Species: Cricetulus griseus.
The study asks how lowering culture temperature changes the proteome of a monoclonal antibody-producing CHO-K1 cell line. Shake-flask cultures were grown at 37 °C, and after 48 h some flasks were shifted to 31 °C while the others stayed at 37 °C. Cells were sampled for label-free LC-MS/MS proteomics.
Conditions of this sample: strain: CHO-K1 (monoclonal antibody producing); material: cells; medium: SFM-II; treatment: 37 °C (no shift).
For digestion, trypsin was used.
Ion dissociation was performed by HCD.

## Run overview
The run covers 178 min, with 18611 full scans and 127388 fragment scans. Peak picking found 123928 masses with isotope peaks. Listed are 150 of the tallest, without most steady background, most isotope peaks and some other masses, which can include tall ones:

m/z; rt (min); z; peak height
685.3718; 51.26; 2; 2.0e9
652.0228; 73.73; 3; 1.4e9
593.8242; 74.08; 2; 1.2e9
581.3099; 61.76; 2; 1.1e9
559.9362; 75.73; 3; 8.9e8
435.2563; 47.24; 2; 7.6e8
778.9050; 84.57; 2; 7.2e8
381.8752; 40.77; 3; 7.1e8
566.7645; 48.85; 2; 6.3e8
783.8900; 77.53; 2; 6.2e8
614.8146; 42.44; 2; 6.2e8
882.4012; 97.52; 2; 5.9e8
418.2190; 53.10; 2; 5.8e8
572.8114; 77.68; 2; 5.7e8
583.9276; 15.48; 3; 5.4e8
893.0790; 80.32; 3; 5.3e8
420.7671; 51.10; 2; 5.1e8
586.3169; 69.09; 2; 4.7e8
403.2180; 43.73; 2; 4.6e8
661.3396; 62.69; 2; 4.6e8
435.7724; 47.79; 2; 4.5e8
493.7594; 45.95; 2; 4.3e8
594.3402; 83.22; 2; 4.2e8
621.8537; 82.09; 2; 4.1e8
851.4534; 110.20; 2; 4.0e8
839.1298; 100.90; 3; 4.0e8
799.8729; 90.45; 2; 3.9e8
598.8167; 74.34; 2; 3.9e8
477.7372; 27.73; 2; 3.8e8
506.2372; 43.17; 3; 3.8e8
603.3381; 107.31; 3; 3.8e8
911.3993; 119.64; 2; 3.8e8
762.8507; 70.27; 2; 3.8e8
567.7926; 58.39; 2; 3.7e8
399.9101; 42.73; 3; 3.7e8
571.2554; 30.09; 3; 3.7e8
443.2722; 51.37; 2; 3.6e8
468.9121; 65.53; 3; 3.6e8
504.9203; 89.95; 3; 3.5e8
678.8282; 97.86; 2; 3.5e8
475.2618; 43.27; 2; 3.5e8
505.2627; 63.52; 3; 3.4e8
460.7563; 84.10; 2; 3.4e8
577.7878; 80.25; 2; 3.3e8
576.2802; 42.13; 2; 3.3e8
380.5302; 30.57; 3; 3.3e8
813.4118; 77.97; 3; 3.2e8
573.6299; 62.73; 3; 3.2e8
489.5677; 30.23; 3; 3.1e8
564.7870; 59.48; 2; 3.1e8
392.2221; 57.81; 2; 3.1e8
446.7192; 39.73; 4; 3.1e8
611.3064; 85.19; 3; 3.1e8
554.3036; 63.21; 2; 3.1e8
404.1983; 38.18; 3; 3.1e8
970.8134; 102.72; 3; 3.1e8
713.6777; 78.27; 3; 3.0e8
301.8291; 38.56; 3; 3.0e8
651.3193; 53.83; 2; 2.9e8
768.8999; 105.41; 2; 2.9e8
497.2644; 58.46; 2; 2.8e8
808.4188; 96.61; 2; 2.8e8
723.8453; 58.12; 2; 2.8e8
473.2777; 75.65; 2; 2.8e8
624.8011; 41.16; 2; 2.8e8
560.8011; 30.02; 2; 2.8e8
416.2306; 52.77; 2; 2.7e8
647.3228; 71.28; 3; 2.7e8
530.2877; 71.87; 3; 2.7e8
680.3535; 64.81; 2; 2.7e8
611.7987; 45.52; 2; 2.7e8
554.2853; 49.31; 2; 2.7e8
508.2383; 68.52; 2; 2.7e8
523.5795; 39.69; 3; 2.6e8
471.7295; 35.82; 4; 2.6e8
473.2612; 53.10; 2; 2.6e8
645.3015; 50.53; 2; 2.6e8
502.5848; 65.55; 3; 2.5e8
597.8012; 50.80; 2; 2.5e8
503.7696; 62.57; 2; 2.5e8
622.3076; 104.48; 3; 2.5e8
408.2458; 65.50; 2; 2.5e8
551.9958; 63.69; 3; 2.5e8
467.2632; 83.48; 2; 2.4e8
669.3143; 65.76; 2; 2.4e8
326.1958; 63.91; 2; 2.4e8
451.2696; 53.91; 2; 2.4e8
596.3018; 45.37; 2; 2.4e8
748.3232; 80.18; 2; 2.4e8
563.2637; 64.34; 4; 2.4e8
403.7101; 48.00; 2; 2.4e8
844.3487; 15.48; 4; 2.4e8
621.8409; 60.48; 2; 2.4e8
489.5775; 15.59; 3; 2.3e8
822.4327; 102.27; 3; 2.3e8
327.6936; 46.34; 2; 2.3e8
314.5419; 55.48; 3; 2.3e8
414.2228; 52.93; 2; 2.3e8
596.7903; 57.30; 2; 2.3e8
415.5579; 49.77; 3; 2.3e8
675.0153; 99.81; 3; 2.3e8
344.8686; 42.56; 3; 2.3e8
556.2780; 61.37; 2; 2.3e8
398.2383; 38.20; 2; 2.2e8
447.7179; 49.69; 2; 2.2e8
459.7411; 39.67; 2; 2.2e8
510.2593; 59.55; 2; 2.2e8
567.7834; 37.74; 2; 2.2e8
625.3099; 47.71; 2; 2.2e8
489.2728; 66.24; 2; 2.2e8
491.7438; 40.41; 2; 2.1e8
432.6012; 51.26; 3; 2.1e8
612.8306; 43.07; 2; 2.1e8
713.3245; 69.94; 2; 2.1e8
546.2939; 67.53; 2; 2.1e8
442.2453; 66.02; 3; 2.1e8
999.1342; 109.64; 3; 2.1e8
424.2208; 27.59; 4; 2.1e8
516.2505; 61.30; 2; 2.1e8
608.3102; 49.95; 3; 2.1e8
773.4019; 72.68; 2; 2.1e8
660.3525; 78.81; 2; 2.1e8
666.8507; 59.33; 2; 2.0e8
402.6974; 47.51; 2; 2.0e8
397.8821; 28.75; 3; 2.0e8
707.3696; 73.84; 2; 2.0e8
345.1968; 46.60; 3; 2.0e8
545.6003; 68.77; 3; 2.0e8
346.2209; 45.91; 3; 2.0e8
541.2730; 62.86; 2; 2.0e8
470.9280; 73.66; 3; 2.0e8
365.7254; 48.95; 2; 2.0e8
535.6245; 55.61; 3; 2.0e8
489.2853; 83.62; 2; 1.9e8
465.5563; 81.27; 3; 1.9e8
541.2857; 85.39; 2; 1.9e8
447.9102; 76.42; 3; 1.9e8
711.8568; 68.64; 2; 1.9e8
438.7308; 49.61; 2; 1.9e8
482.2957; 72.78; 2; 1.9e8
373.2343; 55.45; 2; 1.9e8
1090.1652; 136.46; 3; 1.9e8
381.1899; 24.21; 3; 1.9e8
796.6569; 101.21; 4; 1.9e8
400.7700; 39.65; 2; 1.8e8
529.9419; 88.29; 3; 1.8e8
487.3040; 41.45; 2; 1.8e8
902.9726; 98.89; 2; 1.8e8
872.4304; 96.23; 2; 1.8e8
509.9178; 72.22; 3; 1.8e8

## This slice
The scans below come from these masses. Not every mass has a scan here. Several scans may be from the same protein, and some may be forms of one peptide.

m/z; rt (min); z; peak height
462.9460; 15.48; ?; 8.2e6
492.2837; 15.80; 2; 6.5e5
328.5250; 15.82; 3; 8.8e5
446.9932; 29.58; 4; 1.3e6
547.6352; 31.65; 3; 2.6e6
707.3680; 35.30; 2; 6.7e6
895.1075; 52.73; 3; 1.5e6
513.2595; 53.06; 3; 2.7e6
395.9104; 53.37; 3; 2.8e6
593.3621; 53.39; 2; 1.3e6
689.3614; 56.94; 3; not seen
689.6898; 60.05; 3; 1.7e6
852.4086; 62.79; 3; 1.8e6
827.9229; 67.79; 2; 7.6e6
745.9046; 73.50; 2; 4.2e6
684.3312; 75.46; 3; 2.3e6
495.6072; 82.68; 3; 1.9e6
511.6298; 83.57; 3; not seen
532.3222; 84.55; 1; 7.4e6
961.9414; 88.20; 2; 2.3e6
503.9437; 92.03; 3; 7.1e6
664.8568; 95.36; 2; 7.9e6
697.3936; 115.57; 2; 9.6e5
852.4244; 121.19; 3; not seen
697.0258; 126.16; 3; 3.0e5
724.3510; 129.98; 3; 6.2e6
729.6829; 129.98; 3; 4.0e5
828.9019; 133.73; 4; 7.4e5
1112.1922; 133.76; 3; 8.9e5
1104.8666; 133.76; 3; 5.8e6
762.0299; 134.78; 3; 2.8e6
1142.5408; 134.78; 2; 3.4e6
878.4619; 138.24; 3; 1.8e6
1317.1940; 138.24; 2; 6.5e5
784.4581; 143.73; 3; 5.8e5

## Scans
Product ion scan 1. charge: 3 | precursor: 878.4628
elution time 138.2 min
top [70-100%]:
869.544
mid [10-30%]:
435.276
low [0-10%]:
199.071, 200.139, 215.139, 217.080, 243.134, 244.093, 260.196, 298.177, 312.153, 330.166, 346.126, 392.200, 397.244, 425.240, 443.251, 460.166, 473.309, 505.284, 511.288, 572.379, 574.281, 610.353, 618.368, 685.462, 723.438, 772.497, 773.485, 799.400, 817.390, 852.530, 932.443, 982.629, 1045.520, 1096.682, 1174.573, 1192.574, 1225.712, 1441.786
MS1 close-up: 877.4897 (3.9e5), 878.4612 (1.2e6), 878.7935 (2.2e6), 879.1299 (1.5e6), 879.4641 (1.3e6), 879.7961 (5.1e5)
First choice: LESLMGSVDLFSEENIPSLVNVLK (99%)
Fragment ions:
199.071 → internal ES-H2O
215.139 → a2
217.080 → internal ES
243.134 → b2
244.093 → internal EN
260.196 → y2
298.177 → internal IPS
312.153 → b3-H2O
330.166 → b3
346.126 → internal SEE
397.244 → internal PSLV
425.240 → b4-H2O
435.276 → y8 2+
443.251 → b4
460.166 → internal SEEN
473.309 → y4
511.288 → internal PSLVN
572.379 → y5
574.281 → b5
610.353 → internal PSLVNV
685.462 → y6
772.497 → y7
799.400 → b8-H2O
852.530 → y8-NH3
869.544 → y8
932.443 → b9
982.629 → y9
1045.520 → b10
1096.682 → y10
1174.573 → b11-H2O
1192.574 → b11
1225.712 → y11
1441.786 → y13

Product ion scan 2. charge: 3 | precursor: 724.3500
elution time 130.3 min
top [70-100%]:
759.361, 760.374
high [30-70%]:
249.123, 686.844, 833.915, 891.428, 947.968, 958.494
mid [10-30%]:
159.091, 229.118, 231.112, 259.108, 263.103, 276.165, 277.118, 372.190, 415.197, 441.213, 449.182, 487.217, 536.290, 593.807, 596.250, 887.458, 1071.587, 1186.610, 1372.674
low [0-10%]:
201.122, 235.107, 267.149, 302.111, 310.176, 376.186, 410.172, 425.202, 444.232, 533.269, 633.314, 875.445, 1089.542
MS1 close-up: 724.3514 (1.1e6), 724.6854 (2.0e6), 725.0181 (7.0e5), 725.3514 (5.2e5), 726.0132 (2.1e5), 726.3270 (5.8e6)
First choice: EFLDFFWDIAKPEQETR (99%)
Fragment ions:
159.091 → Imm-W
201.122 → internal LD-CO
229.118 → internal LD
235.107 → internal DF-CO
249.123 → a2
259.108 → b2-H2O
263.103 → internal DF
276.165 → y2
277.118 → b2
302.111 → internal WD
372.190 → b3-H2O
376.186 → internal FLD
410.172 → internal DFF
415.197 → internal WDI
444.232 → y7 2+
449.182 → internal FWD
487.217 → b4-H2O
533.269 → y4
536.290 → y9 2+
593.807 → y10 2+
596.250 → internal DFFW
686.844 → y11 2+
759.361 → y6
760.374 → y12 2+
833.915 → y13 2+
887.458 → y7
891.428 → y14 2+
947.968 → y15 2+
958.494 → y8
1071.587 → y9
1186.610 → y10
1372.674 → y11

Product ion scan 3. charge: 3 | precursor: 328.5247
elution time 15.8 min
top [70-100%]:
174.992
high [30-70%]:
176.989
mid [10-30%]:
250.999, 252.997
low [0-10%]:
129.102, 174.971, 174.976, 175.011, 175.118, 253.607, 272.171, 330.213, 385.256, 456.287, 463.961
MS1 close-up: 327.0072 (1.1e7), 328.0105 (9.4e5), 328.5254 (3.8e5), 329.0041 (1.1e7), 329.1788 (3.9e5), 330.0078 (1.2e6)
First choice: KSPQSALPR (90%)
Fragment ions:
175.118 → y1
272.171 → y2
385.256 → y3
456.287 → y4

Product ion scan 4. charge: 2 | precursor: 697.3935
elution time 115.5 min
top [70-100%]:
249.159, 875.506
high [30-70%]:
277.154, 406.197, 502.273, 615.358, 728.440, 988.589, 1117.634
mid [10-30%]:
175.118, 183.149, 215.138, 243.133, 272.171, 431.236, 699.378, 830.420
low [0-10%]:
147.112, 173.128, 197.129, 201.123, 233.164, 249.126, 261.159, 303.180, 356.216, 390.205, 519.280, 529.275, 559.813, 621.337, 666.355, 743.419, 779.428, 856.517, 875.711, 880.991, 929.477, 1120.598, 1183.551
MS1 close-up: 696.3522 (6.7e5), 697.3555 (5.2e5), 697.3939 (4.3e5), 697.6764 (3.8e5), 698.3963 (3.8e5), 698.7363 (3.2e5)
First choice: YLELFLLAQQR (99%)
Fragment ions:
175.118 → y1
215.138 → internal LE-CO
233.164 → internal LF-CO
243.133 → internal LE
249.159 → a2
261.159 → internal LF
277.154 → b2
303.180 → y2
356.216 → y6-NH3 2+
406.197 → b3
431.236 → y3
502.273 → y4
519.280 → b4
615.358 → y5
666.355 → b5
728.440 → y6
779.428 → b6
875.506 → y7
988.589 → y8
1117.634 → y9

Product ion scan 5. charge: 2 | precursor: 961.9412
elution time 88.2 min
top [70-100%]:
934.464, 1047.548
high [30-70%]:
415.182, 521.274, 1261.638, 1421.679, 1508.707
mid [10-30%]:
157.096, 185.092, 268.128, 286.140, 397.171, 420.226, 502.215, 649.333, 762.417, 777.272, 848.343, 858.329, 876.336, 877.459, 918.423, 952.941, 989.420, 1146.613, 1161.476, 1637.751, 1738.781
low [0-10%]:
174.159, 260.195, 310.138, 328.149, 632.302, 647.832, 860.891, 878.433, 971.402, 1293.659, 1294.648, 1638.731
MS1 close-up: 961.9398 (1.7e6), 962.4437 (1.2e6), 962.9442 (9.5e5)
First choice: SPTESC[Carbamidomethyl]DVLGDIQTC[Carbamidomethyl]IK (99%)
Fragment ions:
157.096 → a2
185.092 → b2
260.195 → y2
268.128 → b3-H2O
286.140 → b3
310.138 → internal PTE-H2O
328.149 → internal PTE
397.171 → b4-H2O
415.182 → b4
420.226 → y3
502.215 → b5
521.274 → y4
632.302 → y5-NH3
649.333 → y5
762.417 → y6
777.272 → b7
848.343 → a8
858.329 → b8-H2O
860.891 → y15-H2O 2+
876.336 → b8
918.423 → y16 2+
934.464 → y8
952.941 → precursor-H2O 2+
971.402 → b9-H2O
989.420 → b9
1047.548 → y9
1146.613 → y10
1161.476 → b11
1261.638 → y11
1421.679 → y12
1508.707 → y13
1637.751 → y14
1738.781 → y15

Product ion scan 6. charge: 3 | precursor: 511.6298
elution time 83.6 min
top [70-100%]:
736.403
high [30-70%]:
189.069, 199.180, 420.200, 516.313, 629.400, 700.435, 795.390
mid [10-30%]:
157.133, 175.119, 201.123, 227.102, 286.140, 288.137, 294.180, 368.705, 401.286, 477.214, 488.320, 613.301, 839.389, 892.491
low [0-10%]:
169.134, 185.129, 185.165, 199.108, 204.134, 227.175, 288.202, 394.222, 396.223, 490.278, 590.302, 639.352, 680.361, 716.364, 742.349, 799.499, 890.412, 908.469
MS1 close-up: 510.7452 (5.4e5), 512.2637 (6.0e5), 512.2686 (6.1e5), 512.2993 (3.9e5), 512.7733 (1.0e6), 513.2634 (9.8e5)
First choice: EHKLPEVALDLLR (99%)
Fragment ions:
175.119 → y1
288.202 → y2
401.286 → y3
490.278 → b4-H2O
516.313 → y4
629.400 → y5
700.435 → y6
799.499 → y7

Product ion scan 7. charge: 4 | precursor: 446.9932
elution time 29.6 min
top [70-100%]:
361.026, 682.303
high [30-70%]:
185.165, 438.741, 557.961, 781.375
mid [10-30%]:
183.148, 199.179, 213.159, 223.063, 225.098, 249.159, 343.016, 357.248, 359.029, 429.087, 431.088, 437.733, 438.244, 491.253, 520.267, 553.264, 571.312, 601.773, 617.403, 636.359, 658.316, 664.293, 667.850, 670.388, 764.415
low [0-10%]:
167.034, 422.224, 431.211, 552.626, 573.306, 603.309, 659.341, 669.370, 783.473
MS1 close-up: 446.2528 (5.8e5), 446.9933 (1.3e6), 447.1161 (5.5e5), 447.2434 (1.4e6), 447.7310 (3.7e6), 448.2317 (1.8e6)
First choice: ILSHHYNHLQGQPIK (99%)
Fragment ions:
199.179 → a2
357.248 → y3
491.253 → y12 3+
520.267 → y13 3+
557.961 → y14 3+
659.341 → y11-NH3 2+
667.850 → y11 2+
670.388 → y6
783.473 → y7
Likely also present: IVEMSTSK, 2+, precursor 447.73. Ions: b2 213.159, y4 422.224, y5 553.264, y6 682.303, y7 781.375

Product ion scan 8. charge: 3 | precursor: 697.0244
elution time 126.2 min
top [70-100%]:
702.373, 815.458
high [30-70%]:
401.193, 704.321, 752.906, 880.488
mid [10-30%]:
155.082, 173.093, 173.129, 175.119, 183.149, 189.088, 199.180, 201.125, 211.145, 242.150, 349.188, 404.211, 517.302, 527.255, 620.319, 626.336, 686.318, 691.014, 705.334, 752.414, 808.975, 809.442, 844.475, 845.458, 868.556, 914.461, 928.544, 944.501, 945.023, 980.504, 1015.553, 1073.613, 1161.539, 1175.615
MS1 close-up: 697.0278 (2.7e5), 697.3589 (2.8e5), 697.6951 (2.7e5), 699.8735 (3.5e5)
First choice: QAFEDIPLC[Carbamidomethyl]SILGQIQEK (90%)
Fragment ions:
173.129 → internal SI-CO
183.149 → internal IP-CO
201.125 → internal SI
211.145 → internal IP
242.150 → internal QI
404.211 → y3
517.302 → y4
686.318 → b6-H2O
691.014 → precursor-H2O 3+
702.373 → y6
704.321 → b6
815.458 → y7
914.461 → b8
928.544 → y8
1161.539 → b10
1175.615 → y10

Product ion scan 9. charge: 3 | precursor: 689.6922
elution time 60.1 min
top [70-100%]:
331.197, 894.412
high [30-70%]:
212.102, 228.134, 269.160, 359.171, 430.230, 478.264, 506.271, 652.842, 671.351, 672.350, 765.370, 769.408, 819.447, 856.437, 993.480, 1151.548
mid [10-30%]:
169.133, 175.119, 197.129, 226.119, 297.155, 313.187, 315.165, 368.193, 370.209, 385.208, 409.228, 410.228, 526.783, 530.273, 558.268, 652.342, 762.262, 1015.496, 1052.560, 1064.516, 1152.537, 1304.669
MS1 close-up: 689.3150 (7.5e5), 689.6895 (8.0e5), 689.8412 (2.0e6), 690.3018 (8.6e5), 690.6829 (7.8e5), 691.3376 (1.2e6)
First choice: EKLSQVN[Deamidated]GGTPVSPIEPEGK (80%); EKLSQ[Deamidated]VNGGTPVSPIEPEGK (5%)
Fragment ions under the best match:
315.165 → y3-H2O
385.208 → y7 2+
430.230 → y4
478.264 → y9 2+
526.783 → y10 2+
672.350 → y6
769.408 → y7
856.437 → y8
1015.496 → b10
1052.560 → y10

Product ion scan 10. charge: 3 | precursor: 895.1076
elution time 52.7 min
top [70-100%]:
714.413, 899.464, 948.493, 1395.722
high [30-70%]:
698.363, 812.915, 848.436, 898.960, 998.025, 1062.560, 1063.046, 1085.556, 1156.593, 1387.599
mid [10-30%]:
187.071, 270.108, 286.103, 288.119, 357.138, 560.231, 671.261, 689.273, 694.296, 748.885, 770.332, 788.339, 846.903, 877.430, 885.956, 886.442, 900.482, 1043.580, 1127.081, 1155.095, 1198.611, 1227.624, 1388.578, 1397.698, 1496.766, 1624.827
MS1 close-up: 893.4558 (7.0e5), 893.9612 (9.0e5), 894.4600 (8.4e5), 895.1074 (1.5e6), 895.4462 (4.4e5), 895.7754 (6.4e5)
First choice: DATSGQEVVTAGATPAAAGEGQPPSTGKK (99%)
Fragment ions:
187.071 → b2
270.108 → b3-H2O
288.119 → b3
357.138 → b4-H2O
560.231 → b6
671.261 → b7-H2O
689.273 → b7
698.363 → y15 2+
714.413 → y7
748.885 → y16 2+
770.332 → b8-H2O
788.339 → b8
812.915 → y18 2+
848.436 → y19 2+
898.960 → y20 2+
899.464 → y20 2+ iso1
948.493 → y21 2+
998.025 → y22 2+
1085.556 → y11
1155.095 → y25 2+
1156.593 → y12
1198.611 → y26 2+
1227.624 → y13
1395.722 → y15
1496.766 → y16
1624.827 → y18

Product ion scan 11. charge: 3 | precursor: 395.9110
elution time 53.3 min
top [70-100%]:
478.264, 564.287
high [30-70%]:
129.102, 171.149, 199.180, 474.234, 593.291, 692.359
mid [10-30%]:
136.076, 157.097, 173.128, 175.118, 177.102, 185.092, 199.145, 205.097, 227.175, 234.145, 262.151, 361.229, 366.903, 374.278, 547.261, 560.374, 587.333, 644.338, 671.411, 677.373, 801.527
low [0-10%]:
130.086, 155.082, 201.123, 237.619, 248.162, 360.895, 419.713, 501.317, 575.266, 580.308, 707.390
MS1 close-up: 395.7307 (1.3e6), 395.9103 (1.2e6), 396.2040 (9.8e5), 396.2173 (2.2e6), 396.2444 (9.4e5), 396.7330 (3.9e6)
First choice: SPSLLQSVVKK (90%)
Fragment ions:
129.102 → y1-H2O
130.086 → y1-NH3
157.097 → a2
185.092 → b2
366.903 → y10 3+
374.278 → y3
501.317 → y9 2+
560.374 → y5
671.411 → y6-NH3
801.527 → y7

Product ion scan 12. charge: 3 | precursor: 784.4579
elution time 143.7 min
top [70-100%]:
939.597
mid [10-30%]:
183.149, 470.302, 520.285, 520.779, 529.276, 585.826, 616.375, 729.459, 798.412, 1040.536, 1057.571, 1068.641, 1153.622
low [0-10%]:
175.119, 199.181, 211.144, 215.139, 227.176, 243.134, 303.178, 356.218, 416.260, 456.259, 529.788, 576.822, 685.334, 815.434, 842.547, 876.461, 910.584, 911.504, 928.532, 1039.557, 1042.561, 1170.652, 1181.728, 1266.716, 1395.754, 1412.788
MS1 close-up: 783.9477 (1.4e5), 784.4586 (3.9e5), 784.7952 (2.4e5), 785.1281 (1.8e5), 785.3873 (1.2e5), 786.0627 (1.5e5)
First choice: QPEHPLILELLEPLLSIIQR (99%)
Fragment ions:
175.119 → y1
183.149 → internal PL-CO
199.181 → internal LI-CO
211.144 → internal PL
215.139 → internal LE-CO
227.176 → internal LI
243.134 → internal LE
303.178 → y2
356.218 → internal ILE
416.260 → y3
456.259 → b8-NH3 2+
470.302 → y8 2+
520.285 → b9-H2O 2+
520.779 → b9-NH3 2+
576.822 → b10-H2O 2+
585.826 → b10 2+
616.375 → y5
685.334 → b6-NH3
729.459 → y6
798.412 → b7-NH3
815.434 → b7
842.547 → y7
911.504 → b8-NH3
928.532 → b8
939.597 → y8
1039.557 → b9-H2O
1040.536 → b9-NH3
1057.571 → b9
1068.641 → y9
1153.622 → b10-NH3
1170.652 → b10
1181.728 → y10
1266.716 → b11-NH3
1395.754 → b12-NH3
1412.788 → b12

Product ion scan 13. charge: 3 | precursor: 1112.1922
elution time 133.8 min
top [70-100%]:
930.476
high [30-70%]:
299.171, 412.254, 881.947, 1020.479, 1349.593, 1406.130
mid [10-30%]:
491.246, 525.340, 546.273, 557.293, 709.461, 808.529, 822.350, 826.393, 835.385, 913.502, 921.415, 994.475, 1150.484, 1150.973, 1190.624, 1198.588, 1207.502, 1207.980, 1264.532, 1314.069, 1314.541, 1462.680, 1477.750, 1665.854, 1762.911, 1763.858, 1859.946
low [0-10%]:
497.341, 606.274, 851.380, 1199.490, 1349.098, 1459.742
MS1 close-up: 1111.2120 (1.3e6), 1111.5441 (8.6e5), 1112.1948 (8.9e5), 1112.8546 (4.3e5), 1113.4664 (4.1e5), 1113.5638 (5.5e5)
First choice: GLQLILAVLNPETNEDEDDNVVVTDDTNEK and a sodium ion in place of a proton (+21.982 Da), position not fixed by the fragments (40%)
Fragment ions:
299.171 → b3
412.254 → b4
491.246 → y4
497.341 → a5
525.340 → b5
606.274 → y5
709.461 → b7
808.529 → b8
822.350 → y7
921.415 → y8
1020.479 → y9
1207.502 → y21 2+
1349.098 → y24 2+

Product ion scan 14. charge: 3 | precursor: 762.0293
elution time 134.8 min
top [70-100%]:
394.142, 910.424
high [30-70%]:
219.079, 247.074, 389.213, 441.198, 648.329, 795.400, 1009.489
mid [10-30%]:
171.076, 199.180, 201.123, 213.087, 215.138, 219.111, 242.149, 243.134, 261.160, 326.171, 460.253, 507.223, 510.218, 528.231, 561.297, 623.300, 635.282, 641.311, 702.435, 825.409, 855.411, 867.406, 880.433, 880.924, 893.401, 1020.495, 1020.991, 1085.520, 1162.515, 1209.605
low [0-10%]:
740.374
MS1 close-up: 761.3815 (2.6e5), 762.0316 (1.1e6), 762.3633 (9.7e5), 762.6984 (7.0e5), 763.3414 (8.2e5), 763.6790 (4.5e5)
First choice: DMFLQPDLDSLVDFSTANQK (99%)
Fragment ions:
201.123 → internal SL
213.087 → internal PD
219.079 → a2
242.149 → internal LQ
247.074 → b2
261.160 → internal FL
326.171 → internal PDL
389.213 → y3
394.142 → b3
441.198 → internal PDLD
460.253 → y4
507.223 → b4
528.231 → internal PDLDS
561.297 → y5
635.282 → b5
641.311 → internal PDLDSL
648.329 → y6
795.400 → y7
825.409 → y15 2+
880.433 → y16-H2O 2+
880.924 → y16-NH3 2+
893.401 → y8-NH3
910.424 → y8
1009.489 → y9
1162.515 → b10
1209.605 → y11

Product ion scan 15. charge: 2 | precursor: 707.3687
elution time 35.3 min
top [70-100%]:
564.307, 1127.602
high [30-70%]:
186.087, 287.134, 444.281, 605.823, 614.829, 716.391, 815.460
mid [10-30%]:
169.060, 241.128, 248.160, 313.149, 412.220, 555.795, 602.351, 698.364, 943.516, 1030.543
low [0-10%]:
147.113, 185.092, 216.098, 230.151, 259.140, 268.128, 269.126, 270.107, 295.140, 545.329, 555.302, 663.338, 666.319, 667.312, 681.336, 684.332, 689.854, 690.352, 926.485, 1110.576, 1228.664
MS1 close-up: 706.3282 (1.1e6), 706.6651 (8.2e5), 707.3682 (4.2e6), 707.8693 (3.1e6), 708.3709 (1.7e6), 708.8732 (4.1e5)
First choice: ANTPSQVNGTPVTK (99%)
Fragment ions:
147.113 → y1
169.060 → b2-NH3
185.092 → internal PS
186.087 → b2
216.098 → internal NT
230.151 → y2-H2O
248.160 → y2
259.140 → a3
269.126 → b3-H2O
270.107 → b3-NH3
287.134 → b3
295.140 → internal NTP-H2O
313.149 → internal NTP
412.220 → internal PSQV
444.281 → y4
545.329 → y5
555.302 → y11-H2O 2+
555.795 → y11-NH3 2+
564.307 → y11 2+
602.351 → y6
605.823 → y12-H2O 2+
614.829 → y12 2+
663.338 → y13-NH3 2+
698.364 → precursor-H2O 2+
716.391 → y7
815.460 → y8
926.485 → y9-NH3
943.516 → y9
1030.543 → y10
1110.576 → y11-NH3
1127.602 → y11

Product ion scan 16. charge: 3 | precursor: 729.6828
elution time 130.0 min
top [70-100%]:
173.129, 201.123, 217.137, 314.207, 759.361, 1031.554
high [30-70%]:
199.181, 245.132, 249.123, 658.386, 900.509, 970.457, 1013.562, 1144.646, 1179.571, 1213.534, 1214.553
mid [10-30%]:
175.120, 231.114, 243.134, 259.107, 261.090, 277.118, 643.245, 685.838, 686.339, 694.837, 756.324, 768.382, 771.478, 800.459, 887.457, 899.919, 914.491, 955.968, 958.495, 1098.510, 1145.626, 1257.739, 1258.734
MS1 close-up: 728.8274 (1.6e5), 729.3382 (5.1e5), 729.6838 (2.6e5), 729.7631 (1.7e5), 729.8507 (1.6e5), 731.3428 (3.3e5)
First choice: EFLDFFW[Oxidation]DIAKPEQETR (40%)
Fragment ions:
175.120 → y1
249.123 → a2
259.107 → b2-H2O
277.118 → b2
685.838 → y11-H2O 2+
686.339 → y11-H2O 2+ iso1
694.837 → y11 2+
759.361 → y6
768.382 → y12 2+
887.457 → y7
955.968 → y15 2+
958.495 → y8

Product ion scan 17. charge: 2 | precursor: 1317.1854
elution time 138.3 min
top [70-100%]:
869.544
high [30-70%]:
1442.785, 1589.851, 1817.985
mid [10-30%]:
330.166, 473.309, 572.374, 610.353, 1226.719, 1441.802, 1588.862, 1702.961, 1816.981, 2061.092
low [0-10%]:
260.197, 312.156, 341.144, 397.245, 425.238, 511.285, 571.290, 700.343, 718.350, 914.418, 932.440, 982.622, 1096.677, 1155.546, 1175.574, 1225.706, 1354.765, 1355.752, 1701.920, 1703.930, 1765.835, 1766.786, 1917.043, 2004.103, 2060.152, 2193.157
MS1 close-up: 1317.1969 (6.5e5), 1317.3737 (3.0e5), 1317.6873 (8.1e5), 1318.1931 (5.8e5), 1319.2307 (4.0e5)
The same neutral mass as scan 1, in a different charge state and at about the same time. The peaks in common include scan 1's y2, y4, y5, y8, y9, y10, y11 and y13.
First choice: LESLMGSVDLFSEENIPSLVNVLK (99%)
Fragment ions:
260.197 → y2
312.156 → b3-H2O
330.166 → b3
397.245 → internal PSLV
425.238 → b4-H2O
473.309 → y4
511.285 → internal PSLVN
572.374 → y5
610.353 → internal PSLVNV
700.343 → b7-H2O
718.350 → b7
869.544 → y8
914.418 → b9-H2O
932.440 → b9
982.622 → y9
1096.677 → y10
1225.706 → y11
1226.719 → y11 iso1
1354.765 → y12
1441.802 → y13
1588.862 → y14
1701.920 → y15
1816.981 → y16

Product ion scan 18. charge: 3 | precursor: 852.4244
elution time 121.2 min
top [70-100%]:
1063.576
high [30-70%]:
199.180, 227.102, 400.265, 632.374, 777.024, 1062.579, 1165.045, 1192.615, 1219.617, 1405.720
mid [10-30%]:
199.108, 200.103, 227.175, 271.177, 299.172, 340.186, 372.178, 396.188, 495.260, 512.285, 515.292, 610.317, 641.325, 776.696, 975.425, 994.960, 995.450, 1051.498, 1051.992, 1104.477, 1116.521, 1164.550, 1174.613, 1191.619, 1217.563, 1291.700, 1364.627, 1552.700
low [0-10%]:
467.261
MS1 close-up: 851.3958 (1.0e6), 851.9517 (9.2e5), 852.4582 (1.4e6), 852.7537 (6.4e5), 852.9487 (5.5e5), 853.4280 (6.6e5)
First choice: IIPEISSYVSTFLEGC[Carbamidomethyl]QDDPKR picked at isotope +1 (90%)
Fragment ions:
199.180 → a2
227.175 → b2
340.186 → internal IPE
400.265 → y3
515.292 → y4
776.696 → y20 3+
777.024 → y20 3+ iso1
975.425 → y8
994.960 → y17 2+
1051.498 → y18 2+
1051.992 → y18 2+ iso1
1104.477 → y9
1164.550 → y20 2+
1165.045 → y20 2+ iso1
1217.563 → y10
1364.627 → y11
1552.700 → y13

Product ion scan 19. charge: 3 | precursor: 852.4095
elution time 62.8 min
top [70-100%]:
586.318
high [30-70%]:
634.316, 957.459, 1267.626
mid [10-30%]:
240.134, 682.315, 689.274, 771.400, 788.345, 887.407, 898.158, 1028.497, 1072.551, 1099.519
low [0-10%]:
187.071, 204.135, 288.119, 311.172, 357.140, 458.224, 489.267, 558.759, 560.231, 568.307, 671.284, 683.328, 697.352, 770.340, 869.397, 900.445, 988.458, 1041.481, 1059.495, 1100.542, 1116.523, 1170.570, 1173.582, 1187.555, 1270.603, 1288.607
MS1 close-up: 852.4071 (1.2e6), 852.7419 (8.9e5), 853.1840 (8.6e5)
Relative to scan 10, the neutral mass is about 128.09 Da lighter. The peaks in common include that scan's b2, b3, b6, b7 and b8. Moved by the same mass, divided by the ion's charge: that scan's y7 to 586.318 (y6 here), y11 to 957.459 (y10 here), y12 to 1028.497 (y11 here), y15 to 1267.626 (y14 here), y15 2+ to 634.316 (y14 2+ here).
First choice: DATSGQEVVTAGATPAAAGEGQPPSTGK (99%)
Fragment ions:
187.071 → b2
204.135 → y2
240.134 → internal PAA
288.119 → b3
311.172 → internal PAAA
357.140 → b4-H2O
489.267 → y5
560.231 → b6
568.307 → y6-H2O
586.318 → y6
634.316 → y14 2+
689.274 → b7
697.352 → y7-NH3
770.340 → b8-H2O
771.400 → y8
788.345 → b8
869.397 → b9-H2O
887.407 → b9
900.445 → y9
957.459 → y10
988.458 → b10
1028.497 → y11
1041.481 → b11-H2O
1059.495 → b11
1116.523 → b12
1170.570 → y13
1187.555 → b13
1267.626 → y14
1270.603 → b14-H2O
1288.607 → b14

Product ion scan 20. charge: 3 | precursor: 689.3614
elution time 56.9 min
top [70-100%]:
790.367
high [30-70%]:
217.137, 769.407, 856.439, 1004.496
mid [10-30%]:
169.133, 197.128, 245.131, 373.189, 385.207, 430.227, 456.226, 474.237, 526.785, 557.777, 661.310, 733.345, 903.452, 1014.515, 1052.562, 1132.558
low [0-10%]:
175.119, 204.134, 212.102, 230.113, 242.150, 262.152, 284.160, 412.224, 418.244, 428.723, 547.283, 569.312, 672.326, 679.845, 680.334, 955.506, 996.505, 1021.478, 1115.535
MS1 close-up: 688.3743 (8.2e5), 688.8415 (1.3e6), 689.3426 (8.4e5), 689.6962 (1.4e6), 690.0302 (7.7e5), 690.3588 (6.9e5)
First choice: EKLSQVNGGTPVSPIEPEGK (90%)
Fragment ions:
204.134 → y2
284.160 → internal PVS
385.207 → y7 2+
412.224 → y4-H2O
428.723 → b8 2+
430.227 → y4
526.785 → y10 2+
547.283 → b11-H2O 2+
769.407 → y7
856.439 → b8
955.506 → y9
996.505 → b10-H2O
1014.515 → b10
1052.562 → y10
Likely also present: MLQTLGGEEGVSR, 2+, precursor 688.84. Ions: y1 175.119, b2 245.131, y2 262.152, b3 373.189, b4 474.237, y7 733.345, y8 790.367, y9 903.452, y10 1004.496, b11 1115.535, y11 1132.558

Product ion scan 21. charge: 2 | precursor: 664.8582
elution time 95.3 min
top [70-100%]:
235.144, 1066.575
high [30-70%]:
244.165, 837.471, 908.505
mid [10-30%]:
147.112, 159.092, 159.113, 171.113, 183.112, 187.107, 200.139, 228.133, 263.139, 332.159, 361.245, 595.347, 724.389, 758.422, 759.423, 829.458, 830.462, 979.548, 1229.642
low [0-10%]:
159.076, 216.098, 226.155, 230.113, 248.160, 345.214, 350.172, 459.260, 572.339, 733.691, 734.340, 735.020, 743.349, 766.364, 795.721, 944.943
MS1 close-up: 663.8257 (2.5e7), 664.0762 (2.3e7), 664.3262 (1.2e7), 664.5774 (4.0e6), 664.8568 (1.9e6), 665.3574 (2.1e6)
First choice: VYSAALESFLTK (99%)
Fragment ions:
147.112 → y1
159.076 → internal SA
230.113 → internal SAA
235.144 → a2
248.160 → y2
263.139 → b2
332.159 → b3-H2O
350.172 → b3
361.245 → y3
595.347 → y5
724.389 → y6
837.471 → y7
908.505 → y8
979.548 → y9
1066.575 → y10
1229.642 → y11

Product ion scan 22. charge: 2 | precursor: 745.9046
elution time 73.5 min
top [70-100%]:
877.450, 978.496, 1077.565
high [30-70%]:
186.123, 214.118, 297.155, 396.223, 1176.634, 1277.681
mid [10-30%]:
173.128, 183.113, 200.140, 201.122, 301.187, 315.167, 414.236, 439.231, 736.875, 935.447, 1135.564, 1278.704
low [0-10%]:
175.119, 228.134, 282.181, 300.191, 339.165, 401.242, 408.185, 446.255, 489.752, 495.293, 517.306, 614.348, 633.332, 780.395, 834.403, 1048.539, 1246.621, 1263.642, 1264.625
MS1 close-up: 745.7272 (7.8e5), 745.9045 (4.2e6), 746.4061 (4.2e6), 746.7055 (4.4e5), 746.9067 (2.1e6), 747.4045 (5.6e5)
First choice: NVTVVTPFTTQQR (90%)
Fragment ions:
173.128 → internal VT-CO
175.119 → y1
183.113 → internal VT-H2O
186.123 → a2
201.122 → internal VT
214.118 → b2
282.181 → internal VTV-H2O
297.155 → b3-H2O
300.191 → internal VTV
315.167 → b3
396.223 → b4-H2O
414.236 → b4
439.231 → y7 2+
489.752 → y8 2+
495.293 → b5-H2O
614.348 → b6
633.332 → y5
780.395 → y6
877.450 → y7
978.496 → y8
1077.565 → y9
1176.634 → y10
1277.681 → y11

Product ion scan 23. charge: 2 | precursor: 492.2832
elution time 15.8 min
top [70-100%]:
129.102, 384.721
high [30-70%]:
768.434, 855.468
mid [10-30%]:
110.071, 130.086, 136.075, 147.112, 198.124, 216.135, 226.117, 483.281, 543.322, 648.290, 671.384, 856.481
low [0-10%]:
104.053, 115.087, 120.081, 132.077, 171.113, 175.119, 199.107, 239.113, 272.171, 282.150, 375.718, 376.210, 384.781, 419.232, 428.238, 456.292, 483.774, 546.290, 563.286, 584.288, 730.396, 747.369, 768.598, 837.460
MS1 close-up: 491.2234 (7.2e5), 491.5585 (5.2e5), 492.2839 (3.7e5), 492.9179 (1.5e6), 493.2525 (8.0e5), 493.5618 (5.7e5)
Same neutral mass as scan 3, in a different charge state and at about the same time. The peaks in common include that scan's y1, y2 and y4.
First choice: KSPQSALPR (99%)
Fragment ions:
175.119 → y1
198.124 → b2-H2O
199.107 → b2-NH3
216.135 → b2
226.117 → internal PQ
272.171 → y2
375.718 → y7-H2O 2+
376.210 → y7-NH3 2+
384.721 → y7 2+
419.232 → y8-H2O 2+
428.238 → y8 2+
456.292 → y4
483.281 → precursor-H2O 2+
483.774 → precursor-NH3 2+
543.322 → y5
671.384 → y6
768.434 → y7
837.460 → y8-H2O
855.468 → y8

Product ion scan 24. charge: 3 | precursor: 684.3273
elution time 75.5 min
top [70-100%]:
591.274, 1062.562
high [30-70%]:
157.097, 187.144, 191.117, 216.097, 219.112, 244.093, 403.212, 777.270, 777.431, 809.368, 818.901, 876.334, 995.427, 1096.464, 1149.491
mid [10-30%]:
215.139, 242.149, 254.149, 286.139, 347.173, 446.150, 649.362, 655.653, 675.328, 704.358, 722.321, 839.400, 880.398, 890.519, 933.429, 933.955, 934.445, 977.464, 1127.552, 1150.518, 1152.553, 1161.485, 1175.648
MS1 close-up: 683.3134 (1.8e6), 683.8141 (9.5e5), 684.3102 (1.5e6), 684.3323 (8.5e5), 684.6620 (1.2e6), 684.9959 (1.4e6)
Compared with scan 5, this peptide measures about 128.09 Da heavier. Recurring here: that scan's b3, b7, b8 and b11. Shifted by that mass: that scan's y4 to 649.362 (y5 here), y5 to 777.431 (y6 here), y6 to 890.519 (y7 here), y8 to 1062.562 (y9 here), y9 to 1175.648 (y10 here).
First choice: SPTESC[Carbamidomethyl]DVLGDIQTC[Carbamidomethyl]IKK (98%)
Fragment ions:
157.097 → a2
286.139 → b3
649.362 → y5
777.270 → b7
777.431 → y6
818.901 → y14 2+
876.334 → b8
890.519 → y7
933.955 → y16 2+
1062.562 → y9
1161.485 → b11
1175.648 → y10

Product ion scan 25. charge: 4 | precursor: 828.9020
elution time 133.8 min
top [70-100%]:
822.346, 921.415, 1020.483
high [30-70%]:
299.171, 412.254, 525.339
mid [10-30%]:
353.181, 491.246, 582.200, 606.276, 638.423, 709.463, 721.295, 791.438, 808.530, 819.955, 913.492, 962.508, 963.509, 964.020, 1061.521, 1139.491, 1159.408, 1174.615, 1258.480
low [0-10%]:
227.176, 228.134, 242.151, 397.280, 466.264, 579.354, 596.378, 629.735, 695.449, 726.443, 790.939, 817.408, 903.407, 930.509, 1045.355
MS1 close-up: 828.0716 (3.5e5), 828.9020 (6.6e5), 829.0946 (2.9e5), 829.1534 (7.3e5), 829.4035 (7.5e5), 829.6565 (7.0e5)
First choice: GLQLILAVLNPETNEDEDDNVVVTDDTNEK (90%)
Fragment ions:
227.176 → internal LI
228.134 → internal LN
242.151 → internal LQ
299.171 → b3
397.280 → internal ILAV
412.254 → b4
491.246 → y4
525.339 → b5
606.276 → y5
638.423 → b6
709.463 → b7
721.295 → y6
808.530 → b8
822.346 → y7
903.407 → y8-H2O
921.415 → y8
1020.483 → y9

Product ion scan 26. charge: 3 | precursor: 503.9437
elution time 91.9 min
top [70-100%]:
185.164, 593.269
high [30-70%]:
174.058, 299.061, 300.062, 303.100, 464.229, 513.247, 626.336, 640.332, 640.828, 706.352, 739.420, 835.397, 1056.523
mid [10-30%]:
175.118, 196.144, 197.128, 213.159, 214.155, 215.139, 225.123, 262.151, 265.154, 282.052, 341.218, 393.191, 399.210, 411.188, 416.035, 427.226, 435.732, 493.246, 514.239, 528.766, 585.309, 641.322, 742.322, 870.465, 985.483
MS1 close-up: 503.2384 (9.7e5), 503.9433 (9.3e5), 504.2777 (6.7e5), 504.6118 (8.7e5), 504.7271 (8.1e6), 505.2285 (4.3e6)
First choice: LVQLADMLLNHSR (99%)
Fragment ions:
175.118 → y1
185.164 → a2
213.159 → b2
262.151 → y2
341.218 → b3
399.210 → y3
435.732 → y7 2+
493.246 → y8 2+
513.247 → y4
528.766 → y9 2+
585.309 → y10 2+
626.336 → y5
640.332 → y11-H2O 2+
640.828 → y11-NH3 2+
739.420 → y6
870.465 → y7
985.483 → y8
1056.523 → y9

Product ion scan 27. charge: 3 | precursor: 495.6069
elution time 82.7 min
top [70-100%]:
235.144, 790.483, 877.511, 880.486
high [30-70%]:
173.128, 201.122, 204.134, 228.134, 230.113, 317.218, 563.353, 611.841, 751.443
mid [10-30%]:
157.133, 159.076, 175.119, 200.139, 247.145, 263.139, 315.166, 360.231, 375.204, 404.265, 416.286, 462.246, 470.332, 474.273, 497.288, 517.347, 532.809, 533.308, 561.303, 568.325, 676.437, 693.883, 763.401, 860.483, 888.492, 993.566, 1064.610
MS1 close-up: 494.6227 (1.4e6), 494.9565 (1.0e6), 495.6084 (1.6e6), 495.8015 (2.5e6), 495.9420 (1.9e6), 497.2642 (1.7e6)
Compared with scan 21, this peptide measures about 156.10 Da heavier. Recurring here: that scan's b2. Shifted by that mass: that scan's y2 to 404.265 (y3 here), y3 to 517.347 (y4 here), y5 to 751.443 (y6 here), y6 to 880.486 (y7 here), y7 to 993.566 (y8 here).
First choice: VYSAALESFLTKR (99%)
Fragment ions:
175.119 → y1
230.113 → internal SAA
235.144 → a2
263.139 → b2
404.265 → y3
497.288 → y8 2+
517.347 → y4
532.809 → y9 2+
533.308 → y9 2+ iso1
568.325 → y10 2+
611.841 → y11 2+
751.443 → y6
880.486 → y7
993.566 → y8
1064.610 → y9
Likely also present: LSNIFVIGK, 2+, precursor 495.80. Ions: b2 201.122, y2 204.134, b3 315.166, y3 317.218, y4 416.286, y5 563.353, y6 676.437, y7 790.483, y8 877.511

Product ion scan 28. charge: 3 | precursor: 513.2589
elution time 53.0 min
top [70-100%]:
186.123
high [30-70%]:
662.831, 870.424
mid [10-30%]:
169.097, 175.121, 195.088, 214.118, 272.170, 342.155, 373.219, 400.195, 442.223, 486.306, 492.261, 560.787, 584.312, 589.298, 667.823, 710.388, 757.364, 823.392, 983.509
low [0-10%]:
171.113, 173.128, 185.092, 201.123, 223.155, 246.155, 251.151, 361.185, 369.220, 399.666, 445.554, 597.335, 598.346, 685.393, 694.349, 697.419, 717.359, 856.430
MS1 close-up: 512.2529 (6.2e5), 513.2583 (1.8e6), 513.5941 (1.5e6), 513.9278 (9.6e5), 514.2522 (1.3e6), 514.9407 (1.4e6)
First choice: NVFGHIC[Carbamidomethyl]SHLTPR (99%)
Fragment ions:
175.121 → y1
186.123 → a2
195.088 → internal GH
214.118 → b2
223.155 → internal HI-CO
251.151 → internal HI
272.170 → y2
342.155 → internal FGH
361.185 → b3
373.219 → y3
400.195 → b4-H2O
442.223 → y11 3+
486.306 → y4
492.261 → y8 2+
560.787 → y9 2+
589.298 → y10 2+
662.831 → y11 2+
710.388 → y6
870.424 → y7
983.509 → y8

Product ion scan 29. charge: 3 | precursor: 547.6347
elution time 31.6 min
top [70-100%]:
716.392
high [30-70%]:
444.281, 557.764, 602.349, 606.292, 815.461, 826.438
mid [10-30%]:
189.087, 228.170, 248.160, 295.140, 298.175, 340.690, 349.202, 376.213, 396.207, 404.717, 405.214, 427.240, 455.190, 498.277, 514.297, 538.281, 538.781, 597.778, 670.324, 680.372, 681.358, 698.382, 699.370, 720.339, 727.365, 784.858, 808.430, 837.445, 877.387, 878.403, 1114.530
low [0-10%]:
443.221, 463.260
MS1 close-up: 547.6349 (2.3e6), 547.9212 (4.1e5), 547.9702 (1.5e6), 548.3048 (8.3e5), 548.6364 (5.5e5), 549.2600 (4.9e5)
Compared with scan 15, this peptide measures about 227.16 Da heavier. Shared peaks include that scan's y2, y4, y6, y7 and y8. Moved by the same mass: scan 15's b3 to 514.297 (b5 here).
First choice: VKANTPSQVNGTPVTK (99%)
Fragment ions:
228.170 → b2
248.160 → y2
298.175 → internal TPV
340.690 → b7-H2O 2+
404.717 → b8-H2O 2+
405.214 → b8-NH3 2+
444.281 → y4
463.260 → b9 2+
514.297 → b5
602.349 → y6
680.372 → b7-H2O
681.358 → b7-NH3
698.382 → b7
699.370 → y7-NH3
716.392 → y7
808.430 → b8-H2O
815.461 → y8
826.438 → b8

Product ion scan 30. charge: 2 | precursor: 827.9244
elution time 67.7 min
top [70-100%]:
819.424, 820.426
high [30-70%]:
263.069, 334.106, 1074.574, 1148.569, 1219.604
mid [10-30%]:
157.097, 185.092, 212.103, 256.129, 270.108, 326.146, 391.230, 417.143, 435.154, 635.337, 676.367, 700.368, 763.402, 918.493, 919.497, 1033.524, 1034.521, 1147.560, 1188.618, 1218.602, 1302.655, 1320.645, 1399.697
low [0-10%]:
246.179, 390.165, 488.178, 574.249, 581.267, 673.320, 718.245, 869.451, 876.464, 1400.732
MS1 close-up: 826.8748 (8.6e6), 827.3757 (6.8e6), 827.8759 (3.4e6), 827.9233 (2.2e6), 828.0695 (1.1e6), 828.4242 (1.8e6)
First choice: SPAPNNPTLSPSTPFK (99%)
Fragment ions:
157.097 → a2
185.092 → b2
256.129 → b3
326.146 → internal PNN
391.230 → y3
581.267 → b6
676.367 → y6
700.368 → y13 2+
763.402 → y7
819.424 → precursor-NH3 2+
1074.574 → y10
1188.618 → y11
1302.655 → y12
1399.697 → y13
Likely also present: M[Oxidation]DATANDVPSPYEVK, 2+, precursor 826.87. Ions: y2 246.179, b2 263.069, b3 334.106, b4 435.154, y5 635.337, y8 918.493, y9 1033.524, y10 1147.560, y11 1218.602

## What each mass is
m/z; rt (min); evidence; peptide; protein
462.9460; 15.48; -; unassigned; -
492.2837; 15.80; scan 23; KSPQSALPR; Mybbp1a
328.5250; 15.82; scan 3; KSPQSALPR; Mybbp1a
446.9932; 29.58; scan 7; ILSHHYNHLQGQPIK; Mybbp1a
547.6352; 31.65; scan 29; VKANTPSQVNGTPVTK; Mybbp1a
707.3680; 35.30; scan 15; ANTPSQVNGTPVTK; Mybbp1a
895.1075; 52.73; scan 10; DATSGQEVVTAGATPAAAGEGQPPSTGKK; Mybbp1a
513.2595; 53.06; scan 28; NVFGHIC[Carbamidomethyl]SHLTPR; Mybbp1a
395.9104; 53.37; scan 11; SPSLLQSVVKK; Mybbp1a
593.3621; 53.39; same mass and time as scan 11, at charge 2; SPSLLQSVVKK; Mybbp1a
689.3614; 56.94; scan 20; EKLSQVNGGTPVSPIEPEGK; Mybbp1a
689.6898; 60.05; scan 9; EKLSQVN[Deamidated]GGTPVSPIEPEGK (site uncertain); Mybbp1a
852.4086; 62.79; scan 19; DATSGQEVVTAGATPAAAGEGQPPSTGK; Mybbp1a
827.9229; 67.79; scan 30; SPAPNNPTLSPSTPFK; Mybbp1a
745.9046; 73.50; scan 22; NVTVVTPFTTQQR; Mybbp1a
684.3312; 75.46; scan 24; SPTESC[Carbamidomethyl]DVLGDIQTC[Carbamidomethyl]IKK; Mybbp1a
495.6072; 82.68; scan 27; VYSAALESFLTKR; Mybbp1a
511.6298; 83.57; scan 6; EHKLPEVALDLLR; Mybbp1a
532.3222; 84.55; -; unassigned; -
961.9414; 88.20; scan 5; SPTESC[Carbamidomethyl]DVLGDIQTC[Carbamidomethyl]IK; Mybbp1a
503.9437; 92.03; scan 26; LVQLADMLLNHSR; Mybbp1a
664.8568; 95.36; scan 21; VYSAALESFLTK; Mybbp1a
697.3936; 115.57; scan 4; YLELFLLAQQR; Mybbp1a
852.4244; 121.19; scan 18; IIPEISSYVSTFLEGC[Carbamidomethyl]QDDPKR picked at isotope +1; Mybbp1a
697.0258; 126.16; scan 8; QAFEDIPLC[Carbamidomethyl]SILGQIQEK; Mybbp1a
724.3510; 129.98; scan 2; EFLDFFWDIAKPEQETR; Mybbp1a
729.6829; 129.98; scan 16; EFLDFFW[Oxidation]DIAKPEQETR (only a guess); Mybbp1a, if the peptide is right
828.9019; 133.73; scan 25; GLQLILAVLNPETNEDEDDNVVVTDDTNEK; Mybbp1a
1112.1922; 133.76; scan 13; GLQLILAVLNPETNEDEDDNVVVTDDTNEK, carrying a sodium ion in place of a proton (+21.982 Da) at an undetermined site (only a guess); Mybbp1a, if the peptide is right
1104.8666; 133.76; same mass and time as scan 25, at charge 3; GLQLILAVLNPETNEDEDDNVVVTDDTNEK; Mybbp1a
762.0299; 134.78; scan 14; DMFLQPDLDSLVDFSTANQK; Mybbp1a
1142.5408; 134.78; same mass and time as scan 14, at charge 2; DMFLQPDLDSLVDFSTANQK; Mybbp1a
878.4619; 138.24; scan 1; LESLMGSVDLFSEENIPSLVNVLK; Mybbp1a
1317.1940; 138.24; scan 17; LESLMGSVDLFSEENIPSLVNVLK; Mybbp1a
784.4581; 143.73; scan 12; QPEHPLILELLEPLLSIIQR; Mybbp1a

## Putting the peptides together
- Scans 1, 2, 3, 4, 5, 6, 7, 8, 9, 10, 11, 12, 14, 15, 17, 18, 19, 20, 21, 22, 23, 24, 25, 26, 27, 28, 29 and 30: 25 peptides of Myb-binding protein 1A isoform X3 (Mybbp1a, A0A9J7GDD4). These scans cover residues 32-48, 99-116, 163-177, 213-223, 228-251, 260-272, 347-368, 411-430, 544-569, 608-625, 671-713, 839-858, 977-989, 1200-1228, 1233-1264, 1273-1292, 1307-1315 and 1326-1336 of its 1347 residues. Scans 13 and 16 may belong here too.